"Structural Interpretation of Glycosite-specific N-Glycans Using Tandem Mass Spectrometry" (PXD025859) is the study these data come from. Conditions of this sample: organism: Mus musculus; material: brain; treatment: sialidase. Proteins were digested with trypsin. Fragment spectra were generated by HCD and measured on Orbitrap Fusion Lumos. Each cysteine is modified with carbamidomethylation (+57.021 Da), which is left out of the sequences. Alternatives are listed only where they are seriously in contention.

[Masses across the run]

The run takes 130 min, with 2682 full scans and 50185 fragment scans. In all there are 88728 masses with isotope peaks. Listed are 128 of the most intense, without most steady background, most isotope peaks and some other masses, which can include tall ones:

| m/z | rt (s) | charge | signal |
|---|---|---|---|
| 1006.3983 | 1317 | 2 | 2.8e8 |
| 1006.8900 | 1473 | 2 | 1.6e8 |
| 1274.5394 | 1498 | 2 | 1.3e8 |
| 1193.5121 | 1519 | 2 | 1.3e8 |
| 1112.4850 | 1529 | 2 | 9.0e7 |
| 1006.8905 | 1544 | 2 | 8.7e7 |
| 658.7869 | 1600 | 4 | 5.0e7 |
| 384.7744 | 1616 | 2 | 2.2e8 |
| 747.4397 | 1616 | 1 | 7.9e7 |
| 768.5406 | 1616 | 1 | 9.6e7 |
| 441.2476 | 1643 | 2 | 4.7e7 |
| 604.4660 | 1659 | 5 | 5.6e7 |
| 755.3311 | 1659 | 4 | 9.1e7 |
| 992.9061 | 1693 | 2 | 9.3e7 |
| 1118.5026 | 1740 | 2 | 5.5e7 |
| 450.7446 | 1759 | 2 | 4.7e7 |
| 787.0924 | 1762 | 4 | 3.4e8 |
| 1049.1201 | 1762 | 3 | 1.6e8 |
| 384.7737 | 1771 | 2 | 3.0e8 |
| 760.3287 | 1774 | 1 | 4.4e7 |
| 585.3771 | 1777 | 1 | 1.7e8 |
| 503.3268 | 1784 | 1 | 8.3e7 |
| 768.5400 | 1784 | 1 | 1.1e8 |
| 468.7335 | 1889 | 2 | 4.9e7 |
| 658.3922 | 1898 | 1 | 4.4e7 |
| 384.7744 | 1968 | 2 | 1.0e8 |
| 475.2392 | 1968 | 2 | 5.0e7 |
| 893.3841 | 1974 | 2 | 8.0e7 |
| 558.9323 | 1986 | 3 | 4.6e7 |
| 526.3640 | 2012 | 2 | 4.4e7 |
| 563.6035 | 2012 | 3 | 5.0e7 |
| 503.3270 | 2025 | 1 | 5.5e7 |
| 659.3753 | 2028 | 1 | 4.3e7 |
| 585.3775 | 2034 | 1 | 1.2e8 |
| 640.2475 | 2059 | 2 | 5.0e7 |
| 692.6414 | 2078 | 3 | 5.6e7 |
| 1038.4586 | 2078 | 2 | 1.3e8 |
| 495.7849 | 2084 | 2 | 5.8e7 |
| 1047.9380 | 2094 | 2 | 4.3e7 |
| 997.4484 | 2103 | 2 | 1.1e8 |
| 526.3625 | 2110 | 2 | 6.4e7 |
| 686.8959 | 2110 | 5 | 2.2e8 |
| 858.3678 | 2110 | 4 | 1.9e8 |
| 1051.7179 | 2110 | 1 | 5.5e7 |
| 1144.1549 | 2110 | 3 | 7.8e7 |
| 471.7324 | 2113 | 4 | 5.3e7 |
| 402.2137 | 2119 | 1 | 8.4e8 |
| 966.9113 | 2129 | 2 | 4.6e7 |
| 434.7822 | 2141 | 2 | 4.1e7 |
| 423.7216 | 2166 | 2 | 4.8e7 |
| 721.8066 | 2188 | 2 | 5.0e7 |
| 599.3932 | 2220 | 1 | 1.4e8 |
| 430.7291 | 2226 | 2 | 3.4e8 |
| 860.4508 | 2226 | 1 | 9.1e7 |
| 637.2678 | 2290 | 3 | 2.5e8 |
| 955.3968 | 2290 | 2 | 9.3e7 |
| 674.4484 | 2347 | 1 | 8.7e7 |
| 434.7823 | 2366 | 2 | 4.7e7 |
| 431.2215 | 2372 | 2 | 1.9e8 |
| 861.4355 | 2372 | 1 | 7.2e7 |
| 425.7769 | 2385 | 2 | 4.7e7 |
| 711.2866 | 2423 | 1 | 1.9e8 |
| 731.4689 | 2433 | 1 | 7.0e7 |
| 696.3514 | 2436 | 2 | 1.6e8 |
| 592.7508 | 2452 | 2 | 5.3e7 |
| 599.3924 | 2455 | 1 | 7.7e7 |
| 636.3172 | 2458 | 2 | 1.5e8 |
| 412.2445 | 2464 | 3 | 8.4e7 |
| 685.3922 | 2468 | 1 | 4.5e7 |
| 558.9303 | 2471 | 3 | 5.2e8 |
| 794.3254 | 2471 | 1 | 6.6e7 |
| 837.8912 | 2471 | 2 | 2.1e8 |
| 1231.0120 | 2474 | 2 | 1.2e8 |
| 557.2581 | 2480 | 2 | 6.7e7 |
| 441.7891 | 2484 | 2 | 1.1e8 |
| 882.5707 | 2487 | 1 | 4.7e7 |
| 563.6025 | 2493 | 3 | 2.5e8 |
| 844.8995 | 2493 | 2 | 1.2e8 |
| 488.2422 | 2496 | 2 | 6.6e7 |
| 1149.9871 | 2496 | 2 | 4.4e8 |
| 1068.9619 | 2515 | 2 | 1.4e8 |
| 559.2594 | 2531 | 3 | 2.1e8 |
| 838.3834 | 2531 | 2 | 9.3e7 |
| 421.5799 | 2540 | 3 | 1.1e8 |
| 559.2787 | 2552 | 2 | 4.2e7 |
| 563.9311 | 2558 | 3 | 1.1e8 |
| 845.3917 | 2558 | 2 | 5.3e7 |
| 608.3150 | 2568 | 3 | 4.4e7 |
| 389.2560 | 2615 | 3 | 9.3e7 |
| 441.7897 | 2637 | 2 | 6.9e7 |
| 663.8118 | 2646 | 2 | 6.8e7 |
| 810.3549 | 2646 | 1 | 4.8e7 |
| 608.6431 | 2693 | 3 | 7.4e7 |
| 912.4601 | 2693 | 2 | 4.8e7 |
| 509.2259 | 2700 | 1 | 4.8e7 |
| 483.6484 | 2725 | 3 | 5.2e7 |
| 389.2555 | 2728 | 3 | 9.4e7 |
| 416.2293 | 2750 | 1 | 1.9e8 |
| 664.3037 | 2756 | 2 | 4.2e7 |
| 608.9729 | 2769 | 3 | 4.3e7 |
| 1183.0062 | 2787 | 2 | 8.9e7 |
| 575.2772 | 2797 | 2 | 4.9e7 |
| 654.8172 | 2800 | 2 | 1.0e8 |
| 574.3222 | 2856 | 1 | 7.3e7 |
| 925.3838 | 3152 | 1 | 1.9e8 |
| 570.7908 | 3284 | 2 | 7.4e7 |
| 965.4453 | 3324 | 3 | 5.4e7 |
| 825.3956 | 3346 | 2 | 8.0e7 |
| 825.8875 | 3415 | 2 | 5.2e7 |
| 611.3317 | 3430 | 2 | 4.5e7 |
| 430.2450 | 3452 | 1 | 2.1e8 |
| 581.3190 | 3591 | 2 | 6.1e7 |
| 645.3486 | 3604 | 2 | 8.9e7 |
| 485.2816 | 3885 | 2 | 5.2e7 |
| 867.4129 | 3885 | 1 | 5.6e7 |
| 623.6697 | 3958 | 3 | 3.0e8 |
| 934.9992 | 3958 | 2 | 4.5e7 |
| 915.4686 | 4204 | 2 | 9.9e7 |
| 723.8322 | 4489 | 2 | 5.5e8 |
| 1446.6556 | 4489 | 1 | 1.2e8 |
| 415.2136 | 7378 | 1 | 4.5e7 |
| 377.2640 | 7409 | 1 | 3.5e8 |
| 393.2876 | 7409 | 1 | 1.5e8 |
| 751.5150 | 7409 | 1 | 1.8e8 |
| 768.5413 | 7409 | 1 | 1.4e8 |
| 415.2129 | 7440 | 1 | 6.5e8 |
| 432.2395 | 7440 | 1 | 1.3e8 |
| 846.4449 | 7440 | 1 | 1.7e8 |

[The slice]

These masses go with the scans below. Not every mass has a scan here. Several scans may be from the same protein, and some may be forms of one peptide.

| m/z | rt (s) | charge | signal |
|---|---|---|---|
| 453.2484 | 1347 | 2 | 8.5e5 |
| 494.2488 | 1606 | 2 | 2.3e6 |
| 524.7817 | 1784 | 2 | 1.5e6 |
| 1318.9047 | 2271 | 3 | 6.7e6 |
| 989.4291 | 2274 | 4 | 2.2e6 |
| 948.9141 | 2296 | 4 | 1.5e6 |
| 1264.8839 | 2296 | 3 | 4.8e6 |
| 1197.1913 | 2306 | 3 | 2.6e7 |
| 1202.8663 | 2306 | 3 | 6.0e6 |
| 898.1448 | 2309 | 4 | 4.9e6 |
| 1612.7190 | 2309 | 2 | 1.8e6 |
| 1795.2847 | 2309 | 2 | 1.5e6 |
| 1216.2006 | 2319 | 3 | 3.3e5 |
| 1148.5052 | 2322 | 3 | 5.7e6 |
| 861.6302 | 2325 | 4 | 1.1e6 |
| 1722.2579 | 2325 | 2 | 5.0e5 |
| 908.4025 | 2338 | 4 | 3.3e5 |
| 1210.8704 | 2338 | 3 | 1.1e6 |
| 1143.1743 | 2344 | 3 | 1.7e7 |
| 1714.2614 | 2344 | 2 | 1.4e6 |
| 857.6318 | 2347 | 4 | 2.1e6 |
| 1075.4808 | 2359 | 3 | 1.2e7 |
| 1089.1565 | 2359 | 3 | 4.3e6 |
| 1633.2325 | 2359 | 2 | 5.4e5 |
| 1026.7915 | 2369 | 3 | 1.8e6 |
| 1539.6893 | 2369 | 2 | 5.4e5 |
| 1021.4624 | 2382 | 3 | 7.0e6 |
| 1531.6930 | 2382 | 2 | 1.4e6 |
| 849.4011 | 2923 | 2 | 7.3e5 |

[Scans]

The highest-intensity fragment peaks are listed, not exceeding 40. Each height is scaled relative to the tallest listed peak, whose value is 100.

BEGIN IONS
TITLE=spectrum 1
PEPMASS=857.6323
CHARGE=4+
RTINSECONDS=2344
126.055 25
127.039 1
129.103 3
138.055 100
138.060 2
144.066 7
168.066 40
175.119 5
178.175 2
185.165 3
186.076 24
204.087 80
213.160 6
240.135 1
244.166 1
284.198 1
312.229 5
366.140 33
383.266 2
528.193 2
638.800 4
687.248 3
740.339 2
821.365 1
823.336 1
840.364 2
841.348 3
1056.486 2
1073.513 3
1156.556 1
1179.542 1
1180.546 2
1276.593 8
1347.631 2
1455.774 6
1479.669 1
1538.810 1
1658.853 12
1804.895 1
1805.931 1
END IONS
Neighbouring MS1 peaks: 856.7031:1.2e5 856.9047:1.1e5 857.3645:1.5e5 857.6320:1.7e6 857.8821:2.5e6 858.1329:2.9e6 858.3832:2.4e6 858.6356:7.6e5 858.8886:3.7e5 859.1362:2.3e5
Interpretation: VLVAPPSEEANTTK, glycosylated (about 1972 Da of glycan, composition uncertain) (0.90)
Protein: Excitatory amino acid transporter 2 (Slc1a2, P43006)
Annotated peaks: 129.10 [y1-H2O] | 138.06 [oxonium HexNAc fragment] | 144.07 [oxonium HexNAc fragment] | 168.07 [oxonium HexNAc-2H2O] | 185.17 [a2] | 186.08 [oxonium HexNAc-H2O] | 204.09 [oxonium HexNAc] | 213.16 [b2] | 284.20 [internal-LVA] | 312.23 [b3] | 366.14 [oxonium HexHexNAc] | 383.27 [b4] | 528.19 [oxonium Hex2HexNAc] | 1056.49 [y10-NH3] | 1073.51 [y10] | 1455.77 [Y0] | 1658.85 [Y1] | 1804.90 [Y1+Fuc]

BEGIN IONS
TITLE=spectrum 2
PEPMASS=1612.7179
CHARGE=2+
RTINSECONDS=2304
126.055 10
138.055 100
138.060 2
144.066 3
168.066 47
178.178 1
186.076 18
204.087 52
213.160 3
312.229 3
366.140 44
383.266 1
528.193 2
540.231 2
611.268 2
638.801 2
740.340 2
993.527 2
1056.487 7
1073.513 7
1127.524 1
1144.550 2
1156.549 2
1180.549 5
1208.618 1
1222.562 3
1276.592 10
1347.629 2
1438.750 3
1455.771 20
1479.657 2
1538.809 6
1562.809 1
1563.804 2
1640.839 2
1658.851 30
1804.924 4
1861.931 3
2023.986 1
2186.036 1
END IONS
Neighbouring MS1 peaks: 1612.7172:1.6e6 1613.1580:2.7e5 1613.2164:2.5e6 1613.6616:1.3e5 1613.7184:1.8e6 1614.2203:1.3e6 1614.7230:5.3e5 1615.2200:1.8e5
Interpretation: VLVAPPSEEAN[Glycan:HexNAc4Hex5Fuc1]TTK (0.90)
Protein: Excitatory amino acid transporter 2 (Slc1a2, P43006)
Annotated peaks: 138.06 [oxonium HexNAc fragment] | 144.07 [oxonium HexNAc fragment] | 168.07 [oxonium HexNAc-2H2O] | 186.08 [oxonium HexNAc-H2O] | 204.09 [oxonium HexNAc] | 213.16 [b2] | 312.23 [b3] | 366.14 [oxonium HexHexNAc] | 383.27 [b4] | 528.19 [oxonium Hex2HexNAc] | 540.23 [internal-PPSEE] | 611.27 [internal-PPSEEA] | 993.53 [b10] | 1056.49 [y10-NH3] | 1073.51 [y10] | 1127.52 [y11-NH3] | 1144.55 [y11] | 1208.62 [b12] | 1455.77 [Y0] | 1658.85 [Y1] | 1804.92 [Y1+Fuc] | 1861.93 [Y2] | 2023.99 [Y3] | 2186.04 [Y4]

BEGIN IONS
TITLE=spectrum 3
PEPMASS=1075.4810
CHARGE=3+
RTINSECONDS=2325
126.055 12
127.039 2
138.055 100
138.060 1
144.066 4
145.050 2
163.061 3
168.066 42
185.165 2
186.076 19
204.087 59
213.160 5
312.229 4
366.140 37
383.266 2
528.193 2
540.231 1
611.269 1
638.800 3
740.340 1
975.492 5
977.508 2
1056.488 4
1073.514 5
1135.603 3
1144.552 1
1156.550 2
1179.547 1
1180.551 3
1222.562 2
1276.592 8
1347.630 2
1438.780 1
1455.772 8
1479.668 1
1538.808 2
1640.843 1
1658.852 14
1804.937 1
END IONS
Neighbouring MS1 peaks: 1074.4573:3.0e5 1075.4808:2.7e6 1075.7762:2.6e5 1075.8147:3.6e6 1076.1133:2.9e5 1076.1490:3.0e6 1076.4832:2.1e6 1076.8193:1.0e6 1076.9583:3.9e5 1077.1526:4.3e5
Interpretation: VLVAPPSEEANTTK plus an N-glycan near 1769 Da; its composition is open (0.90)
Protein: Excitatory amino acid transporter 2 (Slc1a2, P43006)
Annotated peaks: 138.06 [oxonium HexNAc fragment] | 144.07 [oxonium HexNAc fragment] | 168.07 [oxonium HexNAc-2H2O] | 185.17 [a2] | 186.08 [oxonium HexNAc-H2O] | 204.09 [oxonium HexNAc] | 213.16 [b2] | 312.23 [b3] | 366.14 [oxonium HexHexNAc] | 383.27 [b4] | 528.19 [oxonium Hex2HexNAc] | 540.23 [internal-PPSEE] | 611.27 [internal-PPSEEA] | 1056.49 [y10-NH3] | 1073.51 [y10] | 1144.55 [y11] | 1455.77 [Y0] | 1658.85 [Y1]

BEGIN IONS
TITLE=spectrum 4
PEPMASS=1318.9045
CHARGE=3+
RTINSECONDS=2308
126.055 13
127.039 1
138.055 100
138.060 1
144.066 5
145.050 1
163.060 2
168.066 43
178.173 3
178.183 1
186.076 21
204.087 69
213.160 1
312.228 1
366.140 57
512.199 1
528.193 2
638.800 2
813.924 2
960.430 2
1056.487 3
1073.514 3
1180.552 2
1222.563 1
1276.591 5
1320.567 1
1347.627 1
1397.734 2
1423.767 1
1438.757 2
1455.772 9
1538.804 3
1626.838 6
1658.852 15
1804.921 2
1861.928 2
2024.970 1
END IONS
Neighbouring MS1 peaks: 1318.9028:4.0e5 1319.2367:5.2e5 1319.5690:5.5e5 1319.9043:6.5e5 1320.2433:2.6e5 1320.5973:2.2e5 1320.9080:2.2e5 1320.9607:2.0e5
Interpretation: VLVAPPSEEAN[Glycan:HexNAc6Hex7Fuc1]TTK (0.90)
Protein: Excitatory amino acid transporter 2 (Slc1a2, P43006)
Annotated peaks: 138.06 [oxonium HexNAc fragment] | 144.07 [oxonium HexNAc fragment] | 168.07 [oxonium HexNAc-2H2O] | 186.08 [oxonium HexNAc-H2O] | 204.09 [oxonium HexNAc] | 213.16 [b2] | 312.23 [b3] | 366.14 [oxonium HexHexNAc] | 512.20 [oxonium HexHexNAcFuc] | 528.19 [oxonium Hex2HexNAc] | 1056.49 [y10-NH3] | 1073.51 [y10] | 1455.77 [Y0] | 1658.85 [Y1] | 1804.92 [Y1+Fuc] | 1861.93 [Y2]

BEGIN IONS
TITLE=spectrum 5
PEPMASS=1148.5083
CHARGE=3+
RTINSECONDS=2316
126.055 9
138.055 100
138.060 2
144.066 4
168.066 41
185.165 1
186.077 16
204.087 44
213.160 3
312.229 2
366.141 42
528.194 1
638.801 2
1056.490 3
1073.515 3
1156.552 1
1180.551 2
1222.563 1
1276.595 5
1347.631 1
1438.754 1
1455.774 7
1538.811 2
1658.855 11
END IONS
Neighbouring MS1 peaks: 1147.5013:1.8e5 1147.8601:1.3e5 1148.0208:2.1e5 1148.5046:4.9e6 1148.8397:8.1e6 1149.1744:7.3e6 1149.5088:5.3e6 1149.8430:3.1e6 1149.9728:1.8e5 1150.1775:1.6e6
Interpretation: VLVAPPSEEANTTK, glycosylated (about 1988 Da of glycan, composition uncertain) (0.90)
Protein: Excitatory amino acid transporter 2 (Slc1a2, P43006)
Annotated peaks: 138.06 [oxonium HexNAc fragment] | 144.07 [oxonium HexNAc fragment] | 168.07 [oxonium HexNAc-2H2O] | 185.17 [a2] | 186.08 [oxonium HexNAc-H2O] | 204.09 [oxonium HexNAc] | 213.16 [b2] | 312.23 [b3] | 366.14 [oxonium HexHexNAc] | 528.19 [oxonium Hex2HexNAc] | 1056.49 [y10-NH3] | 1073.52 [y10] | 1455.77 [Y0] | 1658.86 [Y1]

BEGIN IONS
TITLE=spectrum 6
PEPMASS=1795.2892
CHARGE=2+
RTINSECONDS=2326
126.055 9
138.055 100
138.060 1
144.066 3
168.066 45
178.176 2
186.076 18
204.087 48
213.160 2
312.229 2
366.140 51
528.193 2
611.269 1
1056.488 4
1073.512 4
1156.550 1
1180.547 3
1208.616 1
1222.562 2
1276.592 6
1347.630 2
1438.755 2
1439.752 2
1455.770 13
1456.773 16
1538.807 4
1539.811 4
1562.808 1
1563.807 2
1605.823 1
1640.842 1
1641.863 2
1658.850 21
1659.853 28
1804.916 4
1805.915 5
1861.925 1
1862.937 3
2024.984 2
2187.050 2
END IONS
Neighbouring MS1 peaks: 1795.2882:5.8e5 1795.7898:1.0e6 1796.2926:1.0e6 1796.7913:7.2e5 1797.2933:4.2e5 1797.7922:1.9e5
Interpretation: VLVAPPSEEANTTK, glycosylated (about 2134 Da of glycan, composition uncertain) (0.90)
Protein: Excitatory amino acid transporter 2 (Slc1a2, P43006)
Annotated peaks: 138.06 [oxonium HexNAc fragment] | 144.07 [oxonium HexNAc fragment] | 168.07 [oxonium HexNAc-2H2O] | 186.08 [oxonium HexNAc-H2O] | 204.09 [oxonium HexNAc] | 213.16 [b2] | 312.23 [b3] | 366.14 [oxonium HexHexNAc] | 528.19 [oxonium Hex2HexNAc] | 611.27 [internal-PPSEEA] | 1056.49 [y10-NH3] | 1073.51 [y10] | 1208.62 [b12] | 1455.77 [Y0] | 1456.77 [Y0 iso1] | 1658.85 [Y1] | 1659.85 [Y1 iso1] | 1804.92 [Y1+Fuc] | 1805.92 [Y1+Fuc iso1] | 1861.93 [Y2] | 1862.94 [Y2 iso1]

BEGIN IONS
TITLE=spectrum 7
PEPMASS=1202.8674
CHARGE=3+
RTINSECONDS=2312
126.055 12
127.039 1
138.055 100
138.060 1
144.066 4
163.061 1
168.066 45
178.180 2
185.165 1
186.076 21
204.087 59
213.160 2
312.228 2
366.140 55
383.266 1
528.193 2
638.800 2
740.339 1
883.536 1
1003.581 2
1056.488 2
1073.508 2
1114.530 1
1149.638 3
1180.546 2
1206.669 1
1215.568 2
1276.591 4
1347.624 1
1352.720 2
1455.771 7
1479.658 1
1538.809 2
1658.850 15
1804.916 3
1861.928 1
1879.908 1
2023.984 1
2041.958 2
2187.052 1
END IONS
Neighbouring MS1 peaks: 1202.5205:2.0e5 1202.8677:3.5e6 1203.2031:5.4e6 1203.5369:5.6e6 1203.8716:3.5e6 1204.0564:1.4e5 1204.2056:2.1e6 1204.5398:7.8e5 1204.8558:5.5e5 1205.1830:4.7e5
Interpretation: VLVAPPSEEANTTK with an N-glycan of about 2150 Da, composition not settled, taking the precursor as the M+1 isotope peak (0.90)
Protein: Excitatory amino acid transporter 2 (Slc1a2, P43006)
Annotated peaks: 138.06 [oxonium HexNAc fragment] | 144.07 [oxonium HexNAc fragment] | 168.07 [oxonium HexNAc-2H2O] | 185.17 [a2] | 186.08 [oxonium HexNAc-H2O] | 204.09 [oxonium HexNAc] | 213.16 [b2] | 312.23 [b3] | 366.14 [oxonium HexHexNAc] | 383.27 [b4] | 528.19 [oxonium Hex2HexNAc] | 1056.49 [y10-NH3] | 1073.51 [y10] | 1455.77 [Y0] | 1658.85 [Y1] | 1861.93 [Y2] | 2023.98 [Y3]

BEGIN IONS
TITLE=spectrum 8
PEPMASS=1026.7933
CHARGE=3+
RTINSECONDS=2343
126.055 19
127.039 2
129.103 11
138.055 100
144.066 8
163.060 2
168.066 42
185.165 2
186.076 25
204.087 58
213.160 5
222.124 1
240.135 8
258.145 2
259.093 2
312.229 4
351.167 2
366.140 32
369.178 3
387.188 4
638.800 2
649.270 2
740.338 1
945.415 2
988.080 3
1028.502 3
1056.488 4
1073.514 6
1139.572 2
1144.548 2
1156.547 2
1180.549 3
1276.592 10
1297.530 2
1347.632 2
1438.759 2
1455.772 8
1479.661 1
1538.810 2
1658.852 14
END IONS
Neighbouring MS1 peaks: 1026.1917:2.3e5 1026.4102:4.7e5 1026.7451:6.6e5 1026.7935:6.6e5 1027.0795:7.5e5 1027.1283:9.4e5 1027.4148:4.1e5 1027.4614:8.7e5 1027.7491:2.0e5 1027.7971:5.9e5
Interpretation: VLVAPPSEEAN[Glycan:HexNAc4Hex5]TTK (0.90)
Protein: Excitatory amino acid transporter 2 (Slc1a2, P43006)
Annotated peaks: 129.10 [y1-H2O] | 138.06 [oxonium HexNAc fragment] | 144.07 [oxonium HexNAc fragment] | 168.07 [oxonium HexNAc-2H2O] | 185.17 [a2] | 186.08 [oxonium HexNAc-H2O] | 204.09 [oxonium HexNAc] | 213.16 [b2] | 259.09 [internal-EE] | 312.23 [b3] | 366.14 [oxonium HexHexNAc] | 1056.49 [y10-NH3] | 1073.51 [y10] | 1144.55 [y11] | 1455.77 [Y0] | 1658.85 [Y1]

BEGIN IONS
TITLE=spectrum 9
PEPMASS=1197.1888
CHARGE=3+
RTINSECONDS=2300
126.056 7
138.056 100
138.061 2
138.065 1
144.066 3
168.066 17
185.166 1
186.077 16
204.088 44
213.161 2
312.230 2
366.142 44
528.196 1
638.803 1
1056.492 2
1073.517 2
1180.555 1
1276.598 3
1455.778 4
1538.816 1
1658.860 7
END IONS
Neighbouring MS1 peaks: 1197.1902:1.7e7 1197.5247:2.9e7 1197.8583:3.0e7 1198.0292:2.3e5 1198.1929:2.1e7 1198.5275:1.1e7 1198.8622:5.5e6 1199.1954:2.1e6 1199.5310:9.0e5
Interpretation: VLVAPPSEEANTTK carrying about 2134 Da of N-glycan of unsettled composition (0.90)
Protein: Excitatory amino acid transporter 2 (Slc1a2, P43006)
Annotated peaks: 138.06 [oxonium HexNAc fragment] | 144.07 [oxonium HexNAc fragment] | 168.07 [oxonium HexNAc-2H2O] | 185.17 [a2] | 186.08 [oxonium HexNAc-H2O] | 204.09 [oxonium HexNAc] | 213.16 [b2] | 312.23 [b3] | 366.14 [oxonium HexHexNAc] | 528.20 [oxonium Hex2HexNAc] | 1056.49 [y10-NH3] | 1073.52 [y10] | 1455.78 [Y0] | 1658.86 [Y1]

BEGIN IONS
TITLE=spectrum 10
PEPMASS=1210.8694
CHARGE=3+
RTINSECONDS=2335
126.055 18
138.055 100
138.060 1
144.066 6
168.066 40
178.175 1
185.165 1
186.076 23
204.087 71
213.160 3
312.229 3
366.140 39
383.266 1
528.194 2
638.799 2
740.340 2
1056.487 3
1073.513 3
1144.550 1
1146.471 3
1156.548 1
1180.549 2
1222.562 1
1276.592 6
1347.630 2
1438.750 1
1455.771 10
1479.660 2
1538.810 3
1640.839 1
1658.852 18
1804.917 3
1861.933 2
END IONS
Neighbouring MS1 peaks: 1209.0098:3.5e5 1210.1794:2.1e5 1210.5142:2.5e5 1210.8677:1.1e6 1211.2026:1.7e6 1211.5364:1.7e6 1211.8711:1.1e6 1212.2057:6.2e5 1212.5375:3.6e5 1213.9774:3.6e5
Interpretation: VLVAPPSEEANTTK with an N-glycan of about 2175 Da, composition not settled (0.90)
Protein: Excitatory amino acid transporter 2 (Slc1a2, P43006)
Annotated peaks: 138.06 [oxonium HexNAc fragment] | 144.07 [oxonium HexNAc fragment] | 168.07 [oxonium HexNAc-2H2O] | 185.17 [a2] | 186.08 [oxonium HexNAc-H2O] | 204.09 [oxonium HexNAc] | 213.16 [b2] | 312.23 [b3] | 366.14 [oxonium HexHexNAc] | 383.27 [b4] | 528.19 [oxonium Hex2HexNAc] | 1056.49 [y10-NH3] | 1073.51 [y10] | 1144.55 [y11] | 1455.77 [Y0] | 1658.85 [Y1] | 1804.92 [Y1+Fuc] | 1861.93 [Y2]

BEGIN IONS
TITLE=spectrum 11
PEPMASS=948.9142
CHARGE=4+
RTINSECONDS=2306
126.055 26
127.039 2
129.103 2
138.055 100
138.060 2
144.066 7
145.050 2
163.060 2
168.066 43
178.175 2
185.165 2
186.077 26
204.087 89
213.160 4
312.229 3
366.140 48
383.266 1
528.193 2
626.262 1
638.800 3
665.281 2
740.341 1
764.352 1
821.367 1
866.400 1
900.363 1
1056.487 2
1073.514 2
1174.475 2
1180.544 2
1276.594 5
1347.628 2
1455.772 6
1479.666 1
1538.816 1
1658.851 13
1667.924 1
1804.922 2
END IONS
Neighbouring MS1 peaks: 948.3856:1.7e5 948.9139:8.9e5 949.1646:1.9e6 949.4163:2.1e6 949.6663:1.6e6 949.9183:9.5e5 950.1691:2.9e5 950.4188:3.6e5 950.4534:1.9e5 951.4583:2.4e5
Interpretation: VLVAPPSEEAN[Glycan:HexNAc6Hex6Fuc1]TTK (0.90)
Protein: Excitatory amino acid transporter 2 (Slc1a2, P43006)
Annotated peaks: 129.10 [y1-H2O] | 138.06 [oxonium HexNAc fragment] | 144.07 [oxonium HexNAc fragment] | 168.07 [oxonium HexNAc-2H2O] | 185.17 [a2] | 186.08 [oxonium HexNAc-H2O] | 204.09 [oxonium HexNAc] | 213.16 [b2] | 312.23 [b3] | 366.14 [oxonium HexHexNAc] | 383.27 [b4] | 528.19 [oxonium Hex2HexNAc] | 1056.49 [y10-NH3] | 1073.51 [y10] | 1455.77 [Y0] | 1658.85 [Y1] | 1804.92 [Y1+Fuc]

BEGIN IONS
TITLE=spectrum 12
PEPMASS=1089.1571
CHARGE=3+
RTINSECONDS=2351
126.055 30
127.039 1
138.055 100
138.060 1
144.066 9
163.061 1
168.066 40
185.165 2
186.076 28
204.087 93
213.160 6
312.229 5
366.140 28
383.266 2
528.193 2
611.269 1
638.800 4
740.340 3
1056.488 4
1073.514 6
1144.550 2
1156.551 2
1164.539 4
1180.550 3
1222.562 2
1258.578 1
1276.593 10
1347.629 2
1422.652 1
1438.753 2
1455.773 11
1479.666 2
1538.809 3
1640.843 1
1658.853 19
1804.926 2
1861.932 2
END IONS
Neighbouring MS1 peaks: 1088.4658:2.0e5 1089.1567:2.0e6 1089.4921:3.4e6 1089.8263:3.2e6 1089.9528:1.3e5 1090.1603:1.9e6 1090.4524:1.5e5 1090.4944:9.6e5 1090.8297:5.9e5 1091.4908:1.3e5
Interpretation: VLVAPPSEEAN[Glycan:HexNAc5Hex4Fuc1]TTK (0.90)
Protein: Excitatory amino acid transporter 2 (Slc1a2, P43006)
Annotated peaks: 138.06 [oxonium HexNAc fragment] | 144.07 [oxonium HexNAc fragment] | 168.07 [oxonium HexNAc-2H2O] | 185.17 [a2] | 186.08 [oxonium HexNAc-H2O] | 204.09 [oxonium HexNAc] | 213.16 [b2] | 312.23 [b3] | 366.14 [oxonium HexHexNAc] | 383.27 [b4] | 528.19 [oxonium Hex2HexNAc] | 611.27 [internal-PPSEEA] | 1056.49 [y10-NH3] | 1073.51 [y10] | 1144.55 [y11] | 1455.77 [Y0] | 1658.85 [Y1] | 1804.93 [Y1+Fuc] | 1861.93 [Y2]

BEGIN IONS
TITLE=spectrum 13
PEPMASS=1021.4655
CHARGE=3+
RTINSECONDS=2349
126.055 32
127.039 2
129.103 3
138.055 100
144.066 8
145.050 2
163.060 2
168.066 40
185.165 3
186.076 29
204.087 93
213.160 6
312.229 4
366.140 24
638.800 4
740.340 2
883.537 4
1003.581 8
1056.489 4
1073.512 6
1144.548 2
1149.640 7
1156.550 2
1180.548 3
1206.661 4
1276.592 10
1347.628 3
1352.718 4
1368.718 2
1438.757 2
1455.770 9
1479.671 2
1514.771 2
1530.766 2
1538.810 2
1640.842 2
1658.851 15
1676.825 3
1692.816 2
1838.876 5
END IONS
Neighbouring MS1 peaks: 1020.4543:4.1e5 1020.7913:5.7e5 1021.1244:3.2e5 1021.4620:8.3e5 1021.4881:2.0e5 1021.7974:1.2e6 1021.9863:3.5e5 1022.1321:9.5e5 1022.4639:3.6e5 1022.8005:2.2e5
Interpretation: VLVAPPSEEANTTK with an N-glycan of about 1607 Da, composition not settled (0.90)
Protein: Excitatory amino acid transporter 2 (Slc1a2, P43006)
Annotated peaks: 129.10 [y1-H2O] | 138.06 [oxonium HexNAc fragment] | 144.07 [oxonium HexNAc fragment] | 168.07 [oxonium HexNAc-2H2O] | 185.17 [a2] | 186.08 [oxonium HexNAc-H2O] | 204.09 [oxonium HexNAc] | 213.16 [b2] | 312.23 [b3] | 366.14 [oxonium HexHexNAc] | 1056.49 [y10-NH3] | 1073.51 [y10] | 1144.55 [y11] | 1455.77 [Y0] | 1658.85 [Y1]

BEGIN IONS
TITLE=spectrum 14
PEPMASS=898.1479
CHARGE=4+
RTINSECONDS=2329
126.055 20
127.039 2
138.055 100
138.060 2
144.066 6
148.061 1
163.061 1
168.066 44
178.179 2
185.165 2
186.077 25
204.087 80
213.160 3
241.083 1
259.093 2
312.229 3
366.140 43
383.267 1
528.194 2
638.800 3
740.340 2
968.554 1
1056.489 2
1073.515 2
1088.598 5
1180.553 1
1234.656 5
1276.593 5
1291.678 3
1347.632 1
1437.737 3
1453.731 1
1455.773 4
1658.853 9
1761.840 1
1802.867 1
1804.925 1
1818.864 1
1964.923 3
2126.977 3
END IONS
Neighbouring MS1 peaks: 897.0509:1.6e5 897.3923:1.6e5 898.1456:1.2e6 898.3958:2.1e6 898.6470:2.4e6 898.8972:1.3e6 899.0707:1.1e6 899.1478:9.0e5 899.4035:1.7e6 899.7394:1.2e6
Interpretation: VLVAPPSEEANTTK carrying about 2134 Da of N-glycan of unsettled composition (0.90)
Protein: Excitatory amino acid transporter 2 (Slc1a2, P43006)
Annotated peaks: 138.06 [oxonium HexNAc fragment] | 144.07 [oxonium HexNAc fragment] | 168.07 [oxonium HexNAc-2H2O] | 185.17 [a2] | 186.08 [oxonium HexNAc-H2O] | 204.09 [oxonium HexNAc] | 213.16 [b2] | 241.08 [internal-EE-H2O] | 259.09 [internal-EE] | 312.23 [b3] | 366.14 [oxonium HexHexNAc] | 383.27 [b4] | 528.19 [oxonium Hex2HexNAc] | 1056.49 [y10-NH3] | 1073.52 [y10] | 1291.68 [b13-H2O] | 1455.77 [Y0] | 1658.85 [Y1] | 1804.93 [Y1+Fuc]

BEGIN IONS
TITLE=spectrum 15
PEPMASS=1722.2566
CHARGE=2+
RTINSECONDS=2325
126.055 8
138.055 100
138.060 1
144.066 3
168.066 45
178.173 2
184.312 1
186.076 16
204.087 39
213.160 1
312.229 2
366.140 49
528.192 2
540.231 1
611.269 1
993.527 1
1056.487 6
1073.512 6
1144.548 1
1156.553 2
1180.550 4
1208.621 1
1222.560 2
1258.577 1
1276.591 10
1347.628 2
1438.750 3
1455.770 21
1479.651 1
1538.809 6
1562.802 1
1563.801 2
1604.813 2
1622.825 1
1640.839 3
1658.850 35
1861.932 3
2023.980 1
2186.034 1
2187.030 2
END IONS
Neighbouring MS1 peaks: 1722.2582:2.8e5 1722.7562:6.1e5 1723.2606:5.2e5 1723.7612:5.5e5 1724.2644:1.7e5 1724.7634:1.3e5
Interpretation: VLVAPPSEEAN[Glycan:HexNAc5Hex6]TTK (0.90)
Protein: Excitatory amino acid transporter 2 (Slc1a2, P43006)
Annotated peaks: 138.06 [oxonium HexNAc fragment] | 144.07 [oxonium HexNAc fragment] | 168.07 [oxonium HexNAc-2H2O] | 186.08 [oxonium HexNAc-H2O] | 204.09 [oxonium HexNAc] | 213.16 [b2] | 312.23 [b3] | 366.14 [oxonium HexHexNAc] | 528.19 [oxonium Hex2HexNAc] | 540.23 [internal-PPSEE] | 611.27 [internal-PPSEEA] | 993.53 [b10] | 1056.49 [y10-NH3] | 1073.51 [y10] | 1144.55 [y11] | 1208.62 [b12] | 1455.77 [Y0] | 1658.85 [Y1] | 1861.93 [Y2] | 2023.98 [Y3] | 2186.03 [Y4] | 2187.03 [Y4 iso1]

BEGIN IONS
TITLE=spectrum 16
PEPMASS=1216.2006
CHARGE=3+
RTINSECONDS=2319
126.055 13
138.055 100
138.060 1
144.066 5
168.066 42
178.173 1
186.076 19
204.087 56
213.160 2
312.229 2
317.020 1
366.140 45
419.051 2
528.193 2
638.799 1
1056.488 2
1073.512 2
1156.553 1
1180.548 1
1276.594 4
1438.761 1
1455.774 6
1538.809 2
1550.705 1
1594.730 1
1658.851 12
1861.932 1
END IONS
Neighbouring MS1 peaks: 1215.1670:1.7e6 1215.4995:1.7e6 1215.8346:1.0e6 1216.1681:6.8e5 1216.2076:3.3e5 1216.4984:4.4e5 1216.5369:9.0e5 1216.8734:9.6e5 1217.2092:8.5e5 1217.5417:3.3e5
Interpretation: VLVAPPSEEAN[Glycan:HexNAc6Hex6]TTK (0.90)
Protein: Excitatory amino acid transporter 2 (Slc1a2, P43006)
Annotated peaks: 138.06 [oxonium HexNAc fragment] | 144.07 [oxonium HexNAc fragment] | 168.07 [oxonium HexNAc-2H2O] | 186.08 [oxonium HexNAc-H2O] | 204.09 [oxonium HexNAc] | 213.16 [b2] | 312.23 [b3] | 366.14 [oxonium HexHexNAc] | 528.19 [oxonium Hex2HexNAc] | 1056.49 [y10-NH3] | 1073.51 [y10] | 1455.77 [Y0] | 1658.85 [Y1] | 1861.93 [Y2]

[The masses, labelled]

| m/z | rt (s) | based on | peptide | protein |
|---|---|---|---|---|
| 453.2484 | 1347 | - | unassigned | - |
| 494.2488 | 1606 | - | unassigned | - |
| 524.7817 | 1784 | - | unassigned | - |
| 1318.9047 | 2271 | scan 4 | VLVAPPSEEAN[Glycan:HexNAc6Hex7Fuc1]TTK | Slc1a2 |
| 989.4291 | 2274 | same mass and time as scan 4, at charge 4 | VLVAPPSEEAN[Glycan:HexNAc6Hex7Fuc1]TTK | Slc1a2 |
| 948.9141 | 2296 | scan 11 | VLVAPPSEEAN[Glycan:HexNAc6Hex6Fuc1]TTK | Slc1a2 |
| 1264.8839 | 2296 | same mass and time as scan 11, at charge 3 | VLVAPPSEEAN[Glycan:HexNAc6Hex6Fuc1]TTK | Slc1a2 |
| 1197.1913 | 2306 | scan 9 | VLVAPPSEEANTTK with an N-glycan of about 2134 Da, composition not settled | Slc1a2 |
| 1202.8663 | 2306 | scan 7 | VLVAPPSEEANTTK with an N-glycan of about 2150 Da, composition not settled, taking the precursor as the M+1 isotope peak | Slc1a2 |
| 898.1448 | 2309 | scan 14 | VLVAPPSEEANTTK carrying about 2134 Da of N-glycan of unsettled composition | Slc1a2 |
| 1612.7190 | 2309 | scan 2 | VLVAPPSEEAN[Glycan:HexNAc4Hex5Fuc1]TTK | Slc1a2 |
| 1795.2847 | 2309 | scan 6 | VLVAPPSEEANTTK with an N-glycan of about 2134 Da, composition not settled | Slc1a2 |
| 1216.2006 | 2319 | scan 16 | VLVAPPSEEAN[Glycan:HexNAc6Hex6]TTK | Slc1a2 |
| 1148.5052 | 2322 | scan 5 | VLVAPPSEEANTTK carrying about 1988 Da of N-glycan of unsettled composition | Slc1a2 |
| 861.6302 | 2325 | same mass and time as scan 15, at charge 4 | VLVAPPSEEAN[Glycan:HexNAc5Hex6]TTK | Slc1a2 |
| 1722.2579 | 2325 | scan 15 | VLVAPPSEEAN[Glycan:HexNAc5Hex6]TTK | Slc1a2 |
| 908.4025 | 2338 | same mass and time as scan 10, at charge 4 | VLVAPPSEEANTTK plus an N-glycan near 2175 Da; its composition is open | Slc1a2 |
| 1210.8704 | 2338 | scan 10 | VLVAPPSEEANTTK plus an N-glycan near 2175 Da; its composition is open | Slc1a2 |
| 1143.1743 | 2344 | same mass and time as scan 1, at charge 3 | VLVAPPSEEANTTK carrying about 1972 Da of N-glycan of unsettled composition | Slc1a2 |
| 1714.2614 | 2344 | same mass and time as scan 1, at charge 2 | VLVAPPSEEANTTK carrying about 1972 Da of N-glycan of unsettled composition | Slc1a2 |
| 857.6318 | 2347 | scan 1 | VLVAPPSEEANTTK with an N-glycan of about 1972 Da, composition not settled | Slc1a2 |
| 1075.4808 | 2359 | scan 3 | VLVAPPSEEANTTK with an N-glycan of about 1769 Da, composition not settled | Slc1a2 |
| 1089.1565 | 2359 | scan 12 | VLVAPPSEEAN[Glycan:HexNAc5Hex4Fuc1]TTK | Slc1a2 |
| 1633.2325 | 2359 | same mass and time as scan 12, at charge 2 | VLVAPPSEEAN[Glycan:HexNAc5Hex4Fuc1]TTK | Slc1a2 |
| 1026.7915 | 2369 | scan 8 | VLVAPPSEEAN[Glycan:HexNAc4Hex5]TTK | Slc1a2 |
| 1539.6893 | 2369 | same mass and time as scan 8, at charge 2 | VLVAPPSEEAN[Glycan:HexNAc4Hex5]TTK | Slc1a2 |
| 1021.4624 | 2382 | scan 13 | VLVAPPSEEANTTK with an N-glycan of about 1607 Da, composition not settled | Slc1a2 |
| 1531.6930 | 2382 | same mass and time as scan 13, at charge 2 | VLVAPPSEEANTTK carrying about 1607 Da of N-glycan of unsettled composition | Slc1a2 |
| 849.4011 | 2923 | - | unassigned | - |